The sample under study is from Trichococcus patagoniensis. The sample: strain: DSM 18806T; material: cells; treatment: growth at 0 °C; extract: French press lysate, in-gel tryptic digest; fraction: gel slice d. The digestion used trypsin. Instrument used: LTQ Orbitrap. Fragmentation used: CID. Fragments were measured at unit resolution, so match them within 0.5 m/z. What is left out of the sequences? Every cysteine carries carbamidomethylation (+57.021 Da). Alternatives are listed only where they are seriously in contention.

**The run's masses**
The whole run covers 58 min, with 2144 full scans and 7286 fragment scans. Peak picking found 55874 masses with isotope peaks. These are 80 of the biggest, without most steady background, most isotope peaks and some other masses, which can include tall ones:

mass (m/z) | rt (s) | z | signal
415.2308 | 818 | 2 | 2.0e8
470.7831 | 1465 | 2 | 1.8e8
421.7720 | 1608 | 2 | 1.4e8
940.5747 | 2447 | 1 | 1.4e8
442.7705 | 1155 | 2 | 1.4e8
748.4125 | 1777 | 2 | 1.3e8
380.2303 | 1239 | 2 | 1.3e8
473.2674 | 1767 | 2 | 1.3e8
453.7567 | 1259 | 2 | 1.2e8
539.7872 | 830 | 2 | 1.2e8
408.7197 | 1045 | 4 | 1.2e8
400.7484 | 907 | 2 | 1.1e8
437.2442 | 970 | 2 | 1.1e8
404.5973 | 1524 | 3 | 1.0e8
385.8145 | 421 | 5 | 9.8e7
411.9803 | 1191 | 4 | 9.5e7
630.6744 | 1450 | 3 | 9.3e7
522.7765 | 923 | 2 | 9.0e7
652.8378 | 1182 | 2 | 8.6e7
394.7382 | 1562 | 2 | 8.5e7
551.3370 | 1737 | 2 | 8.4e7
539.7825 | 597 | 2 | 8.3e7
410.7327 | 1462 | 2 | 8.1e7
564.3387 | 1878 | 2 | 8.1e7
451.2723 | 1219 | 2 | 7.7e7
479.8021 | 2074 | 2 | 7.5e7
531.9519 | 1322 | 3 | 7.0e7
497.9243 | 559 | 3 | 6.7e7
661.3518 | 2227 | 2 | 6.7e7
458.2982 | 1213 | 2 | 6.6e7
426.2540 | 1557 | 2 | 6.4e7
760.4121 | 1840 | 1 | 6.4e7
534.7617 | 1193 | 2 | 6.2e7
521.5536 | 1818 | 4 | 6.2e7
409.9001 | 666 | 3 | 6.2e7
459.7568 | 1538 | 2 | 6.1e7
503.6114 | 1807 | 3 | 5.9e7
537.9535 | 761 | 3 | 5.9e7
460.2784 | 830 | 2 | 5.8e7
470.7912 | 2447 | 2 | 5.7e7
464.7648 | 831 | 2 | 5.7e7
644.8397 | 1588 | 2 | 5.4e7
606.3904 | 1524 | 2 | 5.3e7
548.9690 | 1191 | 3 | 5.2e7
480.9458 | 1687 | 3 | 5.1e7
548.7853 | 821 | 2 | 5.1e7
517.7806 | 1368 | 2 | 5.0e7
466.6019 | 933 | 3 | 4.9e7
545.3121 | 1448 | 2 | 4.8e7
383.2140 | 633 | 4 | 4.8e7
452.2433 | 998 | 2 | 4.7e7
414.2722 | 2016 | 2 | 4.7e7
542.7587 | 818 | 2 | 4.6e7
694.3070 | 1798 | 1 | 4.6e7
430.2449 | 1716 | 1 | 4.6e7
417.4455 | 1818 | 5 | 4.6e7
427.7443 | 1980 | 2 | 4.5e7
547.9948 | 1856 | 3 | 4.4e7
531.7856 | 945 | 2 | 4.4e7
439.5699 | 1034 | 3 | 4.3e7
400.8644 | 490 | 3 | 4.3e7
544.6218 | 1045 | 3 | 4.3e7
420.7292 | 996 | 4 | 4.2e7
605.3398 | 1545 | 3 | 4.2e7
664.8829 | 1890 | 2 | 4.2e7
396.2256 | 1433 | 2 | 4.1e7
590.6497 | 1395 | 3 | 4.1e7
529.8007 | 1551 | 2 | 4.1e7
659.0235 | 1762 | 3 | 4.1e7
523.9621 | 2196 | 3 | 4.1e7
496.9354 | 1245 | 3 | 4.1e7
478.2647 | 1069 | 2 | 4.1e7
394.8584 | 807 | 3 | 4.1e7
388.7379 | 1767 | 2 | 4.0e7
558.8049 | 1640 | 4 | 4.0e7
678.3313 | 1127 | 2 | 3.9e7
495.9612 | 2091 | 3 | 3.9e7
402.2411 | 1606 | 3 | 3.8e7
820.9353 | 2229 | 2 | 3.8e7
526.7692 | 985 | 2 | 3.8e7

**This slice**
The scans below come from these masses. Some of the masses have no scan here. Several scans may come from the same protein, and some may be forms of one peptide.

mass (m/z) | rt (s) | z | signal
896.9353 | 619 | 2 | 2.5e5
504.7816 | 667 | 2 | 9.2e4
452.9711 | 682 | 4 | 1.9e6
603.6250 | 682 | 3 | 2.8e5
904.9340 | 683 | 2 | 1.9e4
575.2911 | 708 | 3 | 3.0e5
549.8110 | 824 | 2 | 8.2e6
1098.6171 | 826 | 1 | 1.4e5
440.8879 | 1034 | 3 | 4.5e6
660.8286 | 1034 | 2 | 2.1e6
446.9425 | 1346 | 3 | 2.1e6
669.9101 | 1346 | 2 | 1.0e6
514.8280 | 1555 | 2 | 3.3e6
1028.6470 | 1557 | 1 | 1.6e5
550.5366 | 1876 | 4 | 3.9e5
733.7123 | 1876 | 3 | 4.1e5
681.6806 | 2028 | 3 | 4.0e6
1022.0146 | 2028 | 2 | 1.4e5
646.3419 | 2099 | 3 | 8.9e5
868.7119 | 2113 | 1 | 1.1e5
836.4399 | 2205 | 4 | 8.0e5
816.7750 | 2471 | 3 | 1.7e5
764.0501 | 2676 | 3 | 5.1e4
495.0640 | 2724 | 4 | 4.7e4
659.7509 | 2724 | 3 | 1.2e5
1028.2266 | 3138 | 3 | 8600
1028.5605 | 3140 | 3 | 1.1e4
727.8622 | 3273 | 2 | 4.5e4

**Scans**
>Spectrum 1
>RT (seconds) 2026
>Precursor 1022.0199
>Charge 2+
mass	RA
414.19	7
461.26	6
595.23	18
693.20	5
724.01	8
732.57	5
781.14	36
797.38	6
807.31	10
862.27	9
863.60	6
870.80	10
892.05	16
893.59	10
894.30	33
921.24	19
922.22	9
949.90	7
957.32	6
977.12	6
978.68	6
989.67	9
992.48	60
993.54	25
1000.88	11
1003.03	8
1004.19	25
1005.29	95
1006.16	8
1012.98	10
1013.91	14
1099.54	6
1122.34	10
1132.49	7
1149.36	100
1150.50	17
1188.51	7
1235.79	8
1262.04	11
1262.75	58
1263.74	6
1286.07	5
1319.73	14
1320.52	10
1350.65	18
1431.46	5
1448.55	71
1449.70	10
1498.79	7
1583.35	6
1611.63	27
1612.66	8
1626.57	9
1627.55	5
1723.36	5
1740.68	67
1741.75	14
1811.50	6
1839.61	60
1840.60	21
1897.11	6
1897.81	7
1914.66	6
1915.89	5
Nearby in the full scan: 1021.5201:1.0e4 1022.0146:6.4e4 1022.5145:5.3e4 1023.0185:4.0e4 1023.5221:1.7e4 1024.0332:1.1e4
Possible identities:
#1 FIREFNNVELGEYEVGK (almost certain, 99%)
From: Large ribosomal subunit protein uL3 (rplC, A0A2T5IPA3)
Fragment matches: 595.23: y5+, 724.01: y6+, 781.14: y7+, 894.30: y8+, 1122.34: y10+, 1350.65: y12+, 1626.57: y14+, 892.05: y15++, 693.20: b5+, 807.31: b6+, 921.24: b7+, 1149.36: b9+, 1262.75: b10+, 1319.73: b11+, 1448.55: b12+, 1611.63: b13+, 1740.68: b14+, 870.80: b14++, 1839.61: b15+, 414.19: y4-H2O+, 1132.49: b9-NH3+, 1431.46: b12-NH3+, 1012.98: parent-H2O++, 1013.91: parent-NH3++, 922.22: b7+ isotope, 1150.50: b9+ isotope, 1263.74: b10+ isotope, 1449.70: b12+ isotope, 1612.66: b13+ isotope, 1627.55: y14+ isotope, 1741.75: b14+ isotope, 1840.60: b15+ isotope

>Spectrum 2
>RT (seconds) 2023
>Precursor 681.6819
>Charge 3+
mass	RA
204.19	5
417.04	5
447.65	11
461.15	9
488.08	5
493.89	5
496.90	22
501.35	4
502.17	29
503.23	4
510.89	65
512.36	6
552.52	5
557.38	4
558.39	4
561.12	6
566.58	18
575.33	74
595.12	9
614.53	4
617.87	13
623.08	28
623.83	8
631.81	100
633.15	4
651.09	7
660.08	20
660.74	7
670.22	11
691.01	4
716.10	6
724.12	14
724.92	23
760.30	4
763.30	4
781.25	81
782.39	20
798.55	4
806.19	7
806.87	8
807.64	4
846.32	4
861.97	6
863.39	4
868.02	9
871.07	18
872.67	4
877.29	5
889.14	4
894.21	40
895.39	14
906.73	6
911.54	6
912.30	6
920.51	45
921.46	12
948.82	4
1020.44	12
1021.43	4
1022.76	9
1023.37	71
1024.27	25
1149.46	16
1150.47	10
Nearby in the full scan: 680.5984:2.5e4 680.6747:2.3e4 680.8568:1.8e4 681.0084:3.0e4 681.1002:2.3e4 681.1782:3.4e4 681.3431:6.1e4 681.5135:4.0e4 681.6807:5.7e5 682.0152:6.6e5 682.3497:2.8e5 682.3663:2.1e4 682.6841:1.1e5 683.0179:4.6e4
The same neutral mass as scan 1, in a different charge state and at about the same time. Recurring here: scan 1's b9+, b14++, y5+, y6+, y7+ and y8+.
Possible identities:
#1 FIREFNNVELGEYEVGK (almost certain, 99%)
From: Large ribosomal subunit protein uL3 (rplC, A0A2T5IPA3)
Fragment matches: 595.12: y5+, 724.12: y6+, 781.25: y7+, 894.21: y8+, 447.65: y8++, 1023.37: y9+, 512.36: y9++, 417.04: b3+, 461.15: b7++, 1020.44: b8+, 510.89: b8++, 1149.46: b9+, 575.33: b9++, 631.81: b10++, 660.08: b11++, 724.92: b12++, 806.87: b13++, 871.07: b14++, 920.51: b15++, 763.30: y7-H2O+, 877.29: y8-NH3+, 502.17: b8-NH3++ or b8-H2O++, 782.39: y7+ isotope, 895.39: y8+ isotope, 1021.43: b8+ isotope, 1024.27: y9+ isotope, 1150.47: b9+ isotope

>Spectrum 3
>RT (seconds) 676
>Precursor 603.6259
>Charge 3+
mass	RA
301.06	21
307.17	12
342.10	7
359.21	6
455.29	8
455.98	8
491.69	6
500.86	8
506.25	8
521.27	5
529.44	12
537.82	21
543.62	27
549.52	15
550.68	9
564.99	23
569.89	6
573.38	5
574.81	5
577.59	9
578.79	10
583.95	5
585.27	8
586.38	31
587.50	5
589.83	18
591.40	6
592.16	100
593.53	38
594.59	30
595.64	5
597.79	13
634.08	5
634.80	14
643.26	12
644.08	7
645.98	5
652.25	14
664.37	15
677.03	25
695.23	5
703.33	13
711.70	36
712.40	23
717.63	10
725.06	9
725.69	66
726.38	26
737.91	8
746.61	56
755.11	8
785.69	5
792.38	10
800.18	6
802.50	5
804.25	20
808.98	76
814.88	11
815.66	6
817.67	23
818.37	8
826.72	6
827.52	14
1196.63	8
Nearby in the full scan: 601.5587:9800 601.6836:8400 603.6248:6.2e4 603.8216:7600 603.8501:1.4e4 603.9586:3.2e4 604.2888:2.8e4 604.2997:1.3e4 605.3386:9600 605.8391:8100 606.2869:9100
Possible identities:
#1 YHRRPGSM[Dioxidation]GAASFPSR (highly likely, 85%)
From: Large ribosomal subunit protein uL3 (rplC, A0A2T5IPA3)
Fragment matches: 359.21: y3+, 506.25: y4+, 593.53: y5+, 664.37: y6+, 792.38: y8+, 1196.63: y12+, 677.03: y13++, 755.11: y14++, 549.52: y15+++, 301.06: b2+, 307.17: b4++, 537.82: b9++, 573.38: b10++, 652.25: b12++, 725.69: b13++, 818.37: b15++, 342.10: y3-NH3+, 589.83: y12-H2O++, 808.98: b15-H2O++, 597.79: parent-H2O+++

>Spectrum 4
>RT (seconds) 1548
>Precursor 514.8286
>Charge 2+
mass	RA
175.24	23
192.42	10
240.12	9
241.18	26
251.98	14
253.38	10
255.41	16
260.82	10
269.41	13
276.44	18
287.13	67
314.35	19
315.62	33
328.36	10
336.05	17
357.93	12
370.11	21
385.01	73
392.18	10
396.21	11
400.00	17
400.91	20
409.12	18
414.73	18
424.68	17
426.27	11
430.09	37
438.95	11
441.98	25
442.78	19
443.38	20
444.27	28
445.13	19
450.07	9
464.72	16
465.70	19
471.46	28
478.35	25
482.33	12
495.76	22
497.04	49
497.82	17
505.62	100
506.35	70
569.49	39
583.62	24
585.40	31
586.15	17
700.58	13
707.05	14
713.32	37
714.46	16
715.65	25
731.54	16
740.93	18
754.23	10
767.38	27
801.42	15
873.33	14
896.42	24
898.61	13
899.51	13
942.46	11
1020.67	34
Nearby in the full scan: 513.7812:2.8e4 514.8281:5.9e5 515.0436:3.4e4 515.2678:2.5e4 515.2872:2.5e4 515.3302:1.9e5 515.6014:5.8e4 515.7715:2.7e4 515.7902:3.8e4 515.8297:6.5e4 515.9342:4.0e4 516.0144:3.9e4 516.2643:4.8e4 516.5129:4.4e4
Possible identities:
#1 SLIEIKVAR (highly likely, 95%)
From: Large ribosomal subunit protein uL3 (rplC, A0A2T5IPA3)
Fragment matches: 175.24: y1+, 715.65: y6+, 471.46: y8++, 314.35: b3+, 443.38: b4+, 328.36: y3-NH3+, 505.62: parent-H2O++

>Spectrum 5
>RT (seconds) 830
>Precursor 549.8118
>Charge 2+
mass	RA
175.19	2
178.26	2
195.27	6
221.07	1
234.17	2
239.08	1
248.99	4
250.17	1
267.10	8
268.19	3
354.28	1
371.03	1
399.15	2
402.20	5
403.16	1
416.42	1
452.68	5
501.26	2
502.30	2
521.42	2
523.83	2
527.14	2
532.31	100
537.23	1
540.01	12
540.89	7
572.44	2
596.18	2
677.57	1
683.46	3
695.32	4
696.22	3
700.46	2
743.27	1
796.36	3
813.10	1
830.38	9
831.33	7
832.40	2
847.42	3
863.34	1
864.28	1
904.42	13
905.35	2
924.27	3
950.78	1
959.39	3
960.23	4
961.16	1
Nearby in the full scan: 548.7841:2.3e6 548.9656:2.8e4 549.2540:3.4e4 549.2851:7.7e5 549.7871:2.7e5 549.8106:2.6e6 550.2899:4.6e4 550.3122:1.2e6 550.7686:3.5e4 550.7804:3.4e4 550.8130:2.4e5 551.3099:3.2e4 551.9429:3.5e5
Possible identities:
#1 GHGFQGVIKR (almost certain, 99%)
From: Large ribosomal subunit protein uL3 (rplC, A0A2T5IPA3)
Fragment matches: 700.46: y6+, 847.42: y7+, 904.42: y8+, 452.68: y8++, 195.27: b2+, 796.36: b8+, 830.38: y7-NH3+, 905.35: y8+ isotope

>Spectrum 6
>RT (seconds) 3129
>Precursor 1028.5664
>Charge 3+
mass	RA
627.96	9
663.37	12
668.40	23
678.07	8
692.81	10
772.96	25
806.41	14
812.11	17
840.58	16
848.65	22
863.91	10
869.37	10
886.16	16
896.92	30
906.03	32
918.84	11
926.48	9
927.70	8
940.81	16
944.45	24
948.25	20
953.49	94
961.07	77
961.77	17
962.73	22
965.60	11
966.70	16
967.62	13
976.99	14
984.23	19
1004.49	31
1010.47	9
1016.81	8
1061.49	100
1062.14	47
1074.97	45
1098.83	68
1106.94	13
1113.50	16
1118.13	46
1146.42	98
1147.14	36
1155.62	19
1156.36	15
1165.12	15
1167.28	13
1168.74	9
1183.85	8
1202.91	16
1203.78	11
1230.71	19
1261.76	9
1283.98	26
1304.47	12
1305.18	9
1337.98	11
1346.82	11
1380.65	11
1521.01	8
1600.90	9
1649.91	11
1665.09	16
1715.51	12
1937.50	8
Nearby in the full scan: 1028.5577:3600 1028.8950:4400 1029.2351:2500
Possible identities:
#1 AIYQSDLGINPANDGSVIRLVIPALTSER as its M+1 isotope (almost certain, 98%)
From: Ribosome-recycling factor (frr, A0A2T5IKA4)
Fragment matches: 1098.83: y10+, 627.96: y11++, 806.41: y15++, 863.91: y16++, 1004.49: y19++, 1061.49: y20++, 1118.13: y21++, 1304.47: y25++, 848.65: b8+, 961.77: b9+, 1346.82: b26++, 906.03: b18-H2O++, 984.23: b19-H2O++, 1337.98: b26-H2O++, 1155.62: b22++ or b11-NH3+

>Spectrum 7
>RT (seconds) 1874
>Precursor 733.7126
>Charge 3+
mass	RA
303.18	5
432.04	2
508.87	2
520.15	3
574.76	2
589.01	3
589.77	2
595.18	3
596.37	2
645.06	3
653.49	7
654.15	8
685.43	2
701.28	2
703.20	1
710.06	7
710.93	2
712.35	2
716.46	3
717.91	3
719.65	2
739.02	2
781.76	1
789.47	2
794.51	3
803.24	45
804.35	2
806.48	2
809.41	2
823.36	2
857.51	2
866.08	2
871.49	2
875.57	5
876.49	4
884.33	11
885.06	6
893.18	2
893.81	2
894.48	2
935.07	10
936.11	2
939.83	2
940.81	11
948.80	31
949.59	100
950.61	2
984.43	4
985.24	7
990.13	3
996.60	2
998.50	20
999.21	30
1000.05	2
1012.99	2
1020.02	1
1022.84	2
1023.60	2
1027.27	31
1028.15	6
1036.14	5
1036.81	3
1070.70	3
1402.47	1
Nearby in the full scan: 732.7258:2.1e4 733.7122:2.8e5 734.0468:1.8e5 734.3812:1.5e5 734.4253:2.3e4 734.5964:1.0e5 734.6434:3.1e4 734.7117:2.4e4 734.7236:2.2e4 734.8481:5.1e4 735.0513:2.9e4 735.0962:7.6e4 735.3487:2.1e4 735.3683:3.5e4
Compared with scan 2, this peptide measures about 156.09 Da heavier. Shared peaks include scan 2's y8+. Shifted by that mass, divided by the ion's charge: scan 2's b9++ to 653.49 (b10++ here), b10++ to 710.06 (b11++ here), b12++ to 803.24 (b13++ here), b15++ to 998.50 (b16++ here).
Possible identities:
#1 RFIREFNNVELGEYEVGK (highly likely, 90%)
From: Large ribosomal subunit protein uL3 (rplC, A0A2T5IPA3)
Fragment matches: 303.18: y3+, 894.48: y8+, 653.49: b10++, 710.06: b11++, 803.24: b13++, 884.33: b14++, 998.50: b16++, 1027.27: b17++, 875.57: b14-H2O++, 940.81: b15-NH3++, 948.80: y16++ or b15++

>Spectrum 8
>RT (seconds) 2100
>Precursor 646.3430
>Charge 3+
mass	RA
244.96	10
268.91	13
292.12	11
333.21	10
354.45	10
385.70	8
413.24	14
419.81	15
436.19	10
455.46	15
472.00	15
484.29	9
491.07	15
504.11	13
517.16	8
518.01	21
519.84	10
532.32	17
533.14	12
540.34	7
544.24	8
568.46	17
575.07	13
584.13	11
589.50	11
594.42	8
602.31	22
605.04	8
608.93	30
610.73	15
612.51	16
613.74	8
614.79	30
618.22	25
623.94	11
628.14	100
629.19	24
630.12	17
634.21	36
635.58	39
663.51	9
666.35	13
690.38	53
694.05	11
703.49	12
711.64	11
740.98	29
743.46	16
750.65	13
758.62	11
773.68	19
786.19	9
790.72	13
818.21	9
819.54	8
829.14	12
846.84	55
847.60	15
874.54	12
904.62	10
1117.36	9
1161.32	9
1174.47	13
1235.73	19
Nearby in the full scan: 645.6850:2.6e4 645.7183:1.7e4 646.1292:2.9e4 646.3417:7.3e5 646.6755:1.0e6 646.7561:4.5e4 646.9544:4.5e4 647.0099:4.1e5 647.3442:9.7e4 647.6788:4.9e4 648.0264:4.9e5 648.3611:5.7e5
Possible identities:
#1 MLLVTPYDKSSIGDIER (almost certain, 99%)
From: Ribosome-recycling factor (frr, A0A2T5IKA4)
Fragment matches: 532.32: y4+, 690.38: y12++, 740.98: y13++, 790.72: y14++, 846.84: y15++, 244.96: b2+, 575.07: b10++, 1235.73: b11+, 618.22: b11++, 703.49: b13++, 540.34: b5-H2O+

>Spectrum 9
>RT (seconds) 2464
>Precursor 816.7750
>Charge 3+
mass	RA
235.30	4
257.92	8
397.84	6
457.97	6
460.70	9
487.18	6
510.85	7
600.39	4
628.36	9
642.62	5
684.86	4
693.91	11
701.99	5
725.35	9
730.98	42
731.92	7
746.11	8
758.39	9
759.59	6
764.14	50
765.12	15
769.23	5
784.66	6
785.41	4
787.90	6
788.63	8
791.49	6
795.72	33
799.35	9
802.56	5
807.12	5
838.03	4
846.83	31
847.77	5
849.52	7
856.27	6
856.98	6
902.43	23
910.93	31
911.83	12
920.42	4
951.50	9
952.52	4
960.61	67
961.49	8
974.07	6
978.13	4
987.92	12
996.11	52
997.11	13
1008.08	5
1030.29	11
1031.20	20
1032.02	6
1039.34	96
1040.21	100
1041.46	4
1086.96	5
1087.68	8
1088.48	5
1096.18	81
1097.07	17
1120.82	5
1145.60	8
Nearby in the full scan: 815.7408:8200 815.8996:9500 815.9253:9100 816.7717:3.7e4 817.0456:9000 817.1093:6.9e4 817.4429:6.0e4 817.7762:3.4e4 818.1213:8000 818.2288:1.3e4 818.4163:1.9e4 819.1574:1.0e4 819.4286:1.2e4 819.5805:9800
Possible identities:
#1 SAVISAVQTTIEKSIAM[Oxidation]SKPKEN (almost certain, 99%)
From: Pyrroline-5-carboxylate reductase (proC, A0A2T5IQG6)
Fragment matches: 487.18: y4+, 849.52: y7+, 920.42: y8+, 460.70: y8++, 746.11: y13++, 846.83: y15++, 910.93: y16++, 960.61: y17++, 996.11: y18++, 1039.34: y19++, 1096.18: y20++, 1145.60: y21++, 764.14: y21+++, 257.92: b3+, 628.36: b7+, 1030.29: b20++, 951.50: y17-H2O++

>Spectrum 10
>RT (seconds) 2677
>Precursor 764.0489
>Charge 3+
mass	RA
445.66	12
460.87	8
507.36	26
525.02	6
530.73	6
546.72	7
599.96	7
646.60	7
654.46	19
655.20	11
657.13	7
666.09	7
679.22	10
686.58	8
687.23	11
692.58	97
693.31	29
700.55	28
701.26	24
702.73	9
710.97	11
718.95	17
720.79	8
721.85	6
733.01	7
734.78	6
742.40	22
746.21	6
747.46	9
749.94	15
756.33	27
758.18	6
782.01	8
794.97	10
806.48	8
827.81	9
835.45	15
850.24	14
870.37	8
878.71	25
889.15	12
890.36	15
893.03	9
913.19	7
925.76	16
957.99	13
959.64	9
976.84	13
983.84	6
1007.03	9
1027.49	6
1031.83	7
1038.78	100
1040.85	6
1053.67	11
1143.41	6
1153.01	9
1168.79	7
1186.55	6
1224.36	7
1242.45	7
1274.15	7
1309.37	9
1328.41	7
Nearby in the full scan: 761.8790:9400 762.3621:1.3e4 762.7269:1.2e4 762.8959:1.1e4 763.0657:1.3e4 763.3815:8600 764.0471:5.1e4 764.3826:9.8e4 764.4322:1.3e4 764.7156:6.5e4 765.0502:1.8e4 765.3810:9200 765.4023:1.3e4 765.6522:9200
Possible identities:
#1 TLCCSTFLGDFVPVSIKM[Oxidation]AK (highly likely, 90%)
From: Cell fate regulator YaaT (PSP1 superfamily) (C8U37_11617, A0A2T5IFQ9)
Fragment matches: 693.31: y6+, 654.46: y12++, 710.97: y13++, 835.45: y15++, 878.71: y16++, 1038.78: y18++, 870.37: b7+, 701.26: b12++, 749.94: b13++, 692.58: b12-H2O++ or y18+++, 758.18: parent-H2O+++

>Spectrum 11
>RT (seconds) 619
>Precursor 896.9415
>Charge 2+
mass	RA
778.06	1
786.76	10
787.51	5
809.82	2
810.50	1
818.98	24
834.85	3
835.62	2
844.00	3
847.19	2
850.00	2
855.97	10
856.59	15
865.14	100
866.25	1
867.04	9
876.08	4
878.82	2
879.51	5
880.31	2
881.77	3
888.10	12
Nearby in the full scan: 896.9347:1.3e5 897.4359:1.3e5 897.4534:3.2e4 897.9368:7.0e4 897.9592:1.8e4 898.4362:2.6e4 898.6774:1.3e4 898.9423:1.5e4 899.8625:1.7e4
Possible identities:
#1 YHRRPGSM[Oxidation]GAASFPSR (about even, 60%)
From: Large ribosomal subunit protein uL3 (rplC, A0A2T5IPA3), if the peptide is right
Fragment matches: 888.10: parent-H2O++

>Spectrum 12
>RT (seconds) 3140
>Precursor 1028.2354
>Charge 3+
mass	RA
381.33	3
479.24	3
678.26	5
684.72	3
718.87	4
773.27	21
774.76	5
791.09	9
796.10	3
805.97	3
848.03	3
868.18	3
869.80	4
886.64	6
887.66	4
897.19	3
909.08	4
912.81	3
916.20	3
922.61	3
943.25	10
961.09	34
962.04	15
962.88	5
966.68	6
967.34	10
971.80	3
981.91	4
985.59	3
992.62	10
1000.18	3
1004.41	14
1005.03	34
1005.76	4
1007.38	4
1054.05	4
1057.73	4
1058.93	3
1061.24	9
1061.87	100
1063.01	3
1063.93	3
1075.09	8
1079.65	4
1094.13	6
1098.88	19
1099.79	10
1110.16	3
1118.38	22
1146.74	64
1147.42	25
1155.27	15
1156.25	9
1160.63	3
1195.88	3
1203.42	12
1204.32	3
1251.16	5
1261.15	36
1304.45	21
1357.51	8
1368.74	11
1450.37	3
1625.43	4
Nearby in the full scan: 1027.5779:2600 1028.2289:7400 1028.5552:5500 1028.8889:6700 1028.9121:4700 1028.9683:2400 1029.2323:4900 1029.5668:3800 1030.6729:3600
Possible identities:
#1 AIYQSDLGINPANDGSVIRLVIPALTSER (almost certain, 99%)
From: Ribosome-recycling factor (frr, A0A2T5IKA4)
Fragment matches: 773.27: y7+, 805.97: y15++, 1005.03: y19++, 1061.87: y20++, 1118.38: y21++, 1146.74: y22++, 1203.42: y23++, 1261.15: y24++, 1304.45: y25++, 678.26: b6+, 791.09: b7+, 848.03: b8+, 1357.51: b13+, 992.62: b19++, 1098.88: b21++, 967.34: y9-H2O+, 943.25: b9-H2O+, 1155.27: b11-NH3+ or b22++

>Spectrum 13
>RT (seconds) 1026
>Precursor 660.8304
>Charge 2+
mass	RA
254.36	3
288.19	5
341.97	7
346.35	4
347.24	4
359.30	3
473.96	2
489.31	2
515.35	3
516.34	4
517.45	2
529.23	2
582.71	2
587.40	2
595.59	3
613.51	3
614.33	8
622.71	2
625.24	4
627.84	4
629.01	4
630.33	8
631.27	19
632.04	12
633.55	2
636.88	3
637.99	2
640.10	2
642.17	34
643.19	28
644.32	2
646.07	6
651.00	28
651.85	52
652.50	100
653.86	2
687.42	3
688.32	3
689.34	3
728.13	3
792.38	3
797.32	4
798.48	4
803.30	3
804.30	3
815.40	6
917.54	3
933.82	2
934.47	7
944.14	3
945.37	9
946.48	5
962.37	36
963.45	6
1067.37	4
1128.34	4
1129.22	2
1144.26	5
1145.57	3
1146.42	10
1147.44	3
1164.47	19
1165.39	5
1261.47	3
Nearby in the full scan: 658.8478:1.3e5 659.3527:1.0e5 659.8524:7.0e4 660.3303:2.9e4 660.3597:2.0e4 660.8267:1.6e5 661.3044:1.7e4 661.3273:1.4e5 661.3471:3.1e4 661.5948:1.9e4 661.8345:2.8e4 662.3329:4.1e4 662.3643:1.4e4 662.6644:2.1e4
Possible identities:
#1 RPGSMGAASFPSR (almost certain, 99%)
From: Large ribosomal subunit protein uL3 (rplC, A0A2T5IPA3)
Fragment matches: 792.38: y8+, 1067.37: y11+, 1164.47: y12+, 582.71: y12++, 529.23: b5+, 815.40: b9+, 962.37: b10+, 1146.42: b12+, 797.32: b9-H2O+, 945.37: b10-NH3+, 651.85: parent-H2O++, 946.48: b10-NH3+ isotope, 963.45: b10+ isotope, 1165.39: y12+ isotope

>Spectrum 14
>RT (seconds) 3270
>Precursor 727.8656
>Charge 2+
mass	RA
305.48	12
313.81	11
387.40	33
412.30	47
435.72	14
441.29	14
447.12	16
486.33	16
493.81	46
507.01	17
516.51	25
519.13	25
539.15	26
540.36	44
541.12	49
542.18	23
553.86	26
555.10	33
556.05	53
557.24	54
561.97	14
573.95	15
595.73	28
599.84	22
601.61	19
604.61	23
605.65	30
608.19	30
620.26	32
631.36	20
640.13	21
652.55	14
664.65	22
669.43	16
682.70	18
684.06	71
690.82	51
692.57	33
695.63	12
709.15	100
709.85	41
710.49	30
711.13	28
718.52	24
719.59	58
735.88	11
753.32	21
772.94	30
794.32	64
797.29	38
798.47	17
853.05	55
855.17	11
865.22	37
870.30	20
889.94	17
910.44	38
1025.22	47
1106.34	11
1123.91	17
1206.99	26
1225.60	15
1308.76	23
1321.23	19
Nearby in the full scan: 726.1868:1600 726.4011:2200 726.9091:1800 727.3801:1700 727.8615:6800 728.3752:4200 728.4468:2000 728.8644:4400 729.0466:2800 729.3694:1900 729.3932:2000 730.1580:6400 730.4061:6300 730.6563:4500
Possible identities:
#1 NDTVDILQDFFK (almost certain, 99%)
From: 5-bromo-4-chloroindolyl phosphate hydrolysis protein (C8U37_101132, A0A2T5IR59)
Fragment matches: 441.29: y3+, 556.05: y4+, 684.06: y5+, 797.29: y6+, 910.44: y7+, 1025.22: y8+, 1225.60: y10+, 539.15: y4-NH3+, 1106.34: y9-H2O+, 313.81: b3-NH3+, 640.13: b6-H2O+, 753.32: b7-H2O+, 718.52: parent-H2O++, 798.47: y6+ isotope

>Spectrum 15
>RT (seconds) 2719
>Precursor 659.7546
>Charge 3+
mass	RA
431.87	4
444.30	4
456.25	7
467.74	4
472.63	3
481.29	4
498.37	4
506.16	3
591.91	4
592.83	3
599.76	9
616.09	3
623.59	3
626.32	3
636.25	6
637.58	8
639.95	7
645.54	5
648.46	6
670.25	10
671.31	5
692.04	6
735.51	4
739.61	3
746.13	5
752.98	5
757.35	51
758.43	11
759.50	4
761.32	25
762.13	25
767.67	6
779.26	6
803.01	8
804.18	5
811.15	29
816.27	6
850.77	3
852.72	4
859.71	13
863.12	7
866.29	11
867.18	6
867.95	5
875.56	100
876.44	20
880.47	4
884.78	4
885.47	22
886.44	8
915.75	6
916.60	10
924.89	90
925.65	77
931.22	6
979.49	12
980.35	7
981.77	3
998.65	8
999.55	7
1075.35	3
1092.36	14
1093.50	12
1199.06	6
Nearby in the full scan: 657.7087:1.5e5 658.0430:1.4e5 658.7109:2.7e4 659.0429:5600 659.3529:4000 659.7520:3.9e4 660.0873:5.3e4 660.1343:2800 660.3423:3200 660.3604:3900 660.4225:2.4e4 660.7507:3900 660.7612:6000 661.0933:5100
Possible identities:
#1 KVEVPIITVLKSPEALLK (almost certain, 99%)
From: PTS system IIB component (Fru family) (C8U37_111112, A0A2T5IJN9)
Fragment matches: 444.30: y4+, 670.25: y6+, 757.35: y7+, 885.47: y8+, 998.65: y9+, 599.76: y11++, 811.15: y15++, 875.56: y16++, 924.89: y17++, 456.25: b4+, 779.26: b7+, 880.47: b8+, 979.49: b9+, 1092.36: b10+, 859.71: b16++, 761.32: y14++ or b7-H2O+, 671.31: y6+ isotope, 758.43: y7+ isotope, 886.44: y8+ isotope, 980.35: b9+ isotope, 1093.50: b10+ isotope

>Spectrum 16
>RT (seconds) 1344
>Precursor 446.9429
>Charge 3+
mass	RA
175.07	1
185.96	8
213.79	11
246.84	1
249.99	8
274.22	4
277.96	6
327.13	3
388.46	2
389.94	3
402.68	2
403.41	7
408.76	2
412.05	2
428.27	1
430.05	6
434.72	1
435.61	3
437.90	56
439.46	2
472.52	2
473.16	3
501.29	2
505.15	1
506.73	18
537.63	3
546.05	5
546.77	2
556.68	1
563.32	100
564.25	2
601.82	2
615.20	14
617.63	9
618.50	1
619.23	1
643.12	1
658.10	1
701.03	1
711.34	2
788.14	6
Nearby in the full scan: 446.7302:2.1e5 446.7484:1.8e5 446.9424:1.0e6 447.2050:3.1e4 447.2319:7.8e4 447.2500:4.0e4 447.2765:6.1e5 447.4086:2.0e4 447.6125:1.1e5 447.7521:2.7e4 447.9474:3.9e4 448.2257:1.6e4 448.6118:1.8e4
Possible identities:
#1 NVILIKGNVPGSK (highly likely, 90%)
From: Large ribosomal subunit protein uL3 (rplC, A0A2T5IPA3)
Fragment matches: 506.73: y10++, 563.32: y11++, 213.79: b2+, 327.13: b3+, 185.96: a2+

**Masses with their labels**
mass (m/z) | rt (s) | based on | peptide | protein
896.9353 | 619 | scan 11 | YHRRPGSM[Oxidation]GAASFPSR (uncertain) | rplC, if the peptide is right
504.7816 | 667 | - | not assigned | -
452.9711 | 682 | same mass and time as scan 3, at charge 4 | YHRRPGSM[Dioxidation]GAASFPSR | rplC
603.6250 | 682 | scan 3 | YHRRPGSM[Dioxidation]GAASFPSR | rplC
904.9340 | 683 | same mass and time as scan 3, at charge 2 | YHRRPGSM[Dioxidation]GAASFPSR | rplC
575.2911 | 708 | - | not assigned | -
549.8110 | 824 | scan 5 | GHGFQGVIKR | rplC
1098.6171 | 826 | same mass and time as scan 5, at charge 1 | GHGFQGVIKR | rplC
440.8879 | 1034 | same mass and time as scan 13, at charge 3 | RPGSMGAASFPSR | rplC
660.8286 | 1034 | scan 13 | RPGSMGAASFPSR | rplC
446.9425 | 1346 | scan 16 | NVILIKGNVPGSK | rplC
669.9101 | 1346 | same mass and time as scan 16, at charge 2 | NVILIKGNVPGSK | rplC
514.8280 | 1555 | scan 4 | SLIEIKVAR | rplC
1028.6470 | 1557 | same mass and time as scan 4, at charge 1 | SLIEIKVAR | rplC
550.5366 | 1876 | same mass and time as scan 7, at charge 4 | RFIREFNNVELGEYEVGK | rplC
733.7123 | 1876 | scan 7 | RFIREFNNVELGEYEVGK | rplC
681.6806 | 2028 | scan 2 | FIREFNNVELGEYEVGK | rplC
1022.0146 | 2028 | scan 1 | FIREFNNVELGEYEVGK | rplC
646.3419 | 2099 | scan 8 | MLLVTPYDKSSIGDIER | frr
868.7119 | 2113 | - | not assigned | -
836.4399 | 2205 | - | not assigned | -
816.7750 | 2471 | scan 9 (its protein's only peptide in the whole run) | SAVISAVQTTIEKSIAM[Oxidation]SKPKEN | proC (rests on one peptide)
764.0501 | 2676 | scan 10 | TLCCSTFLGDFVPVSIKM[Oxidation]AK | Cell fate regulator YaaT (PSP1 superfamily) (A0A2T5IFQ9)
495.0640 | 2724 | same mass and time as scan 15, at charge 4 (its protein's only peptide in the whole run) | KVEVPIITVLKSPEALLK | PTS system IIB component (Fru family) (A0A2T5IJN9) (rests on one peptide)
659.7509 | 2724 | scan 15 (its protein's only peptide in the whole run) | KVEVPIITVLKSPEALLK | PTS system IIB component (Fru family) (A0A2T5IJN9) (rests on one peptide)
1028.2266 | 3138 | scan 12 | AIYQSDLGINPANDGSVIRLVIPALTSER | frr
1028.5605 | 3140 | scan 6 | AIYQSDLGINPANDGSVIRLVIPALTSER as its M+1 isotope | frr
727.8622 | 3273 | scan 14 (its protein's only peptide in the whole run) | NDTVDILQDFFK | 5-bromo-4-chloroindolyl phosphate hydrolysis protein (A0A2T5IR59) (rests on one peptide)

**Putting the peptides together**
- Scans 1, 2, 3, 4, 5, 7, 13 and 16: 7 peptides of Large ribosomal subunit protein uL3 (rplC, A0A2T5IPA3). These scans cover residues 78-95, 116-125, 139-154, 185-197 and 199-207 of its 212 residues. Scan 11 may belong here too.
- Scans 6, 8 and 12: 2 peptides of Ribosome-recycling factor (frr, A0A2T5IKA4). These scans cover residues 64-109 of its 185 residues.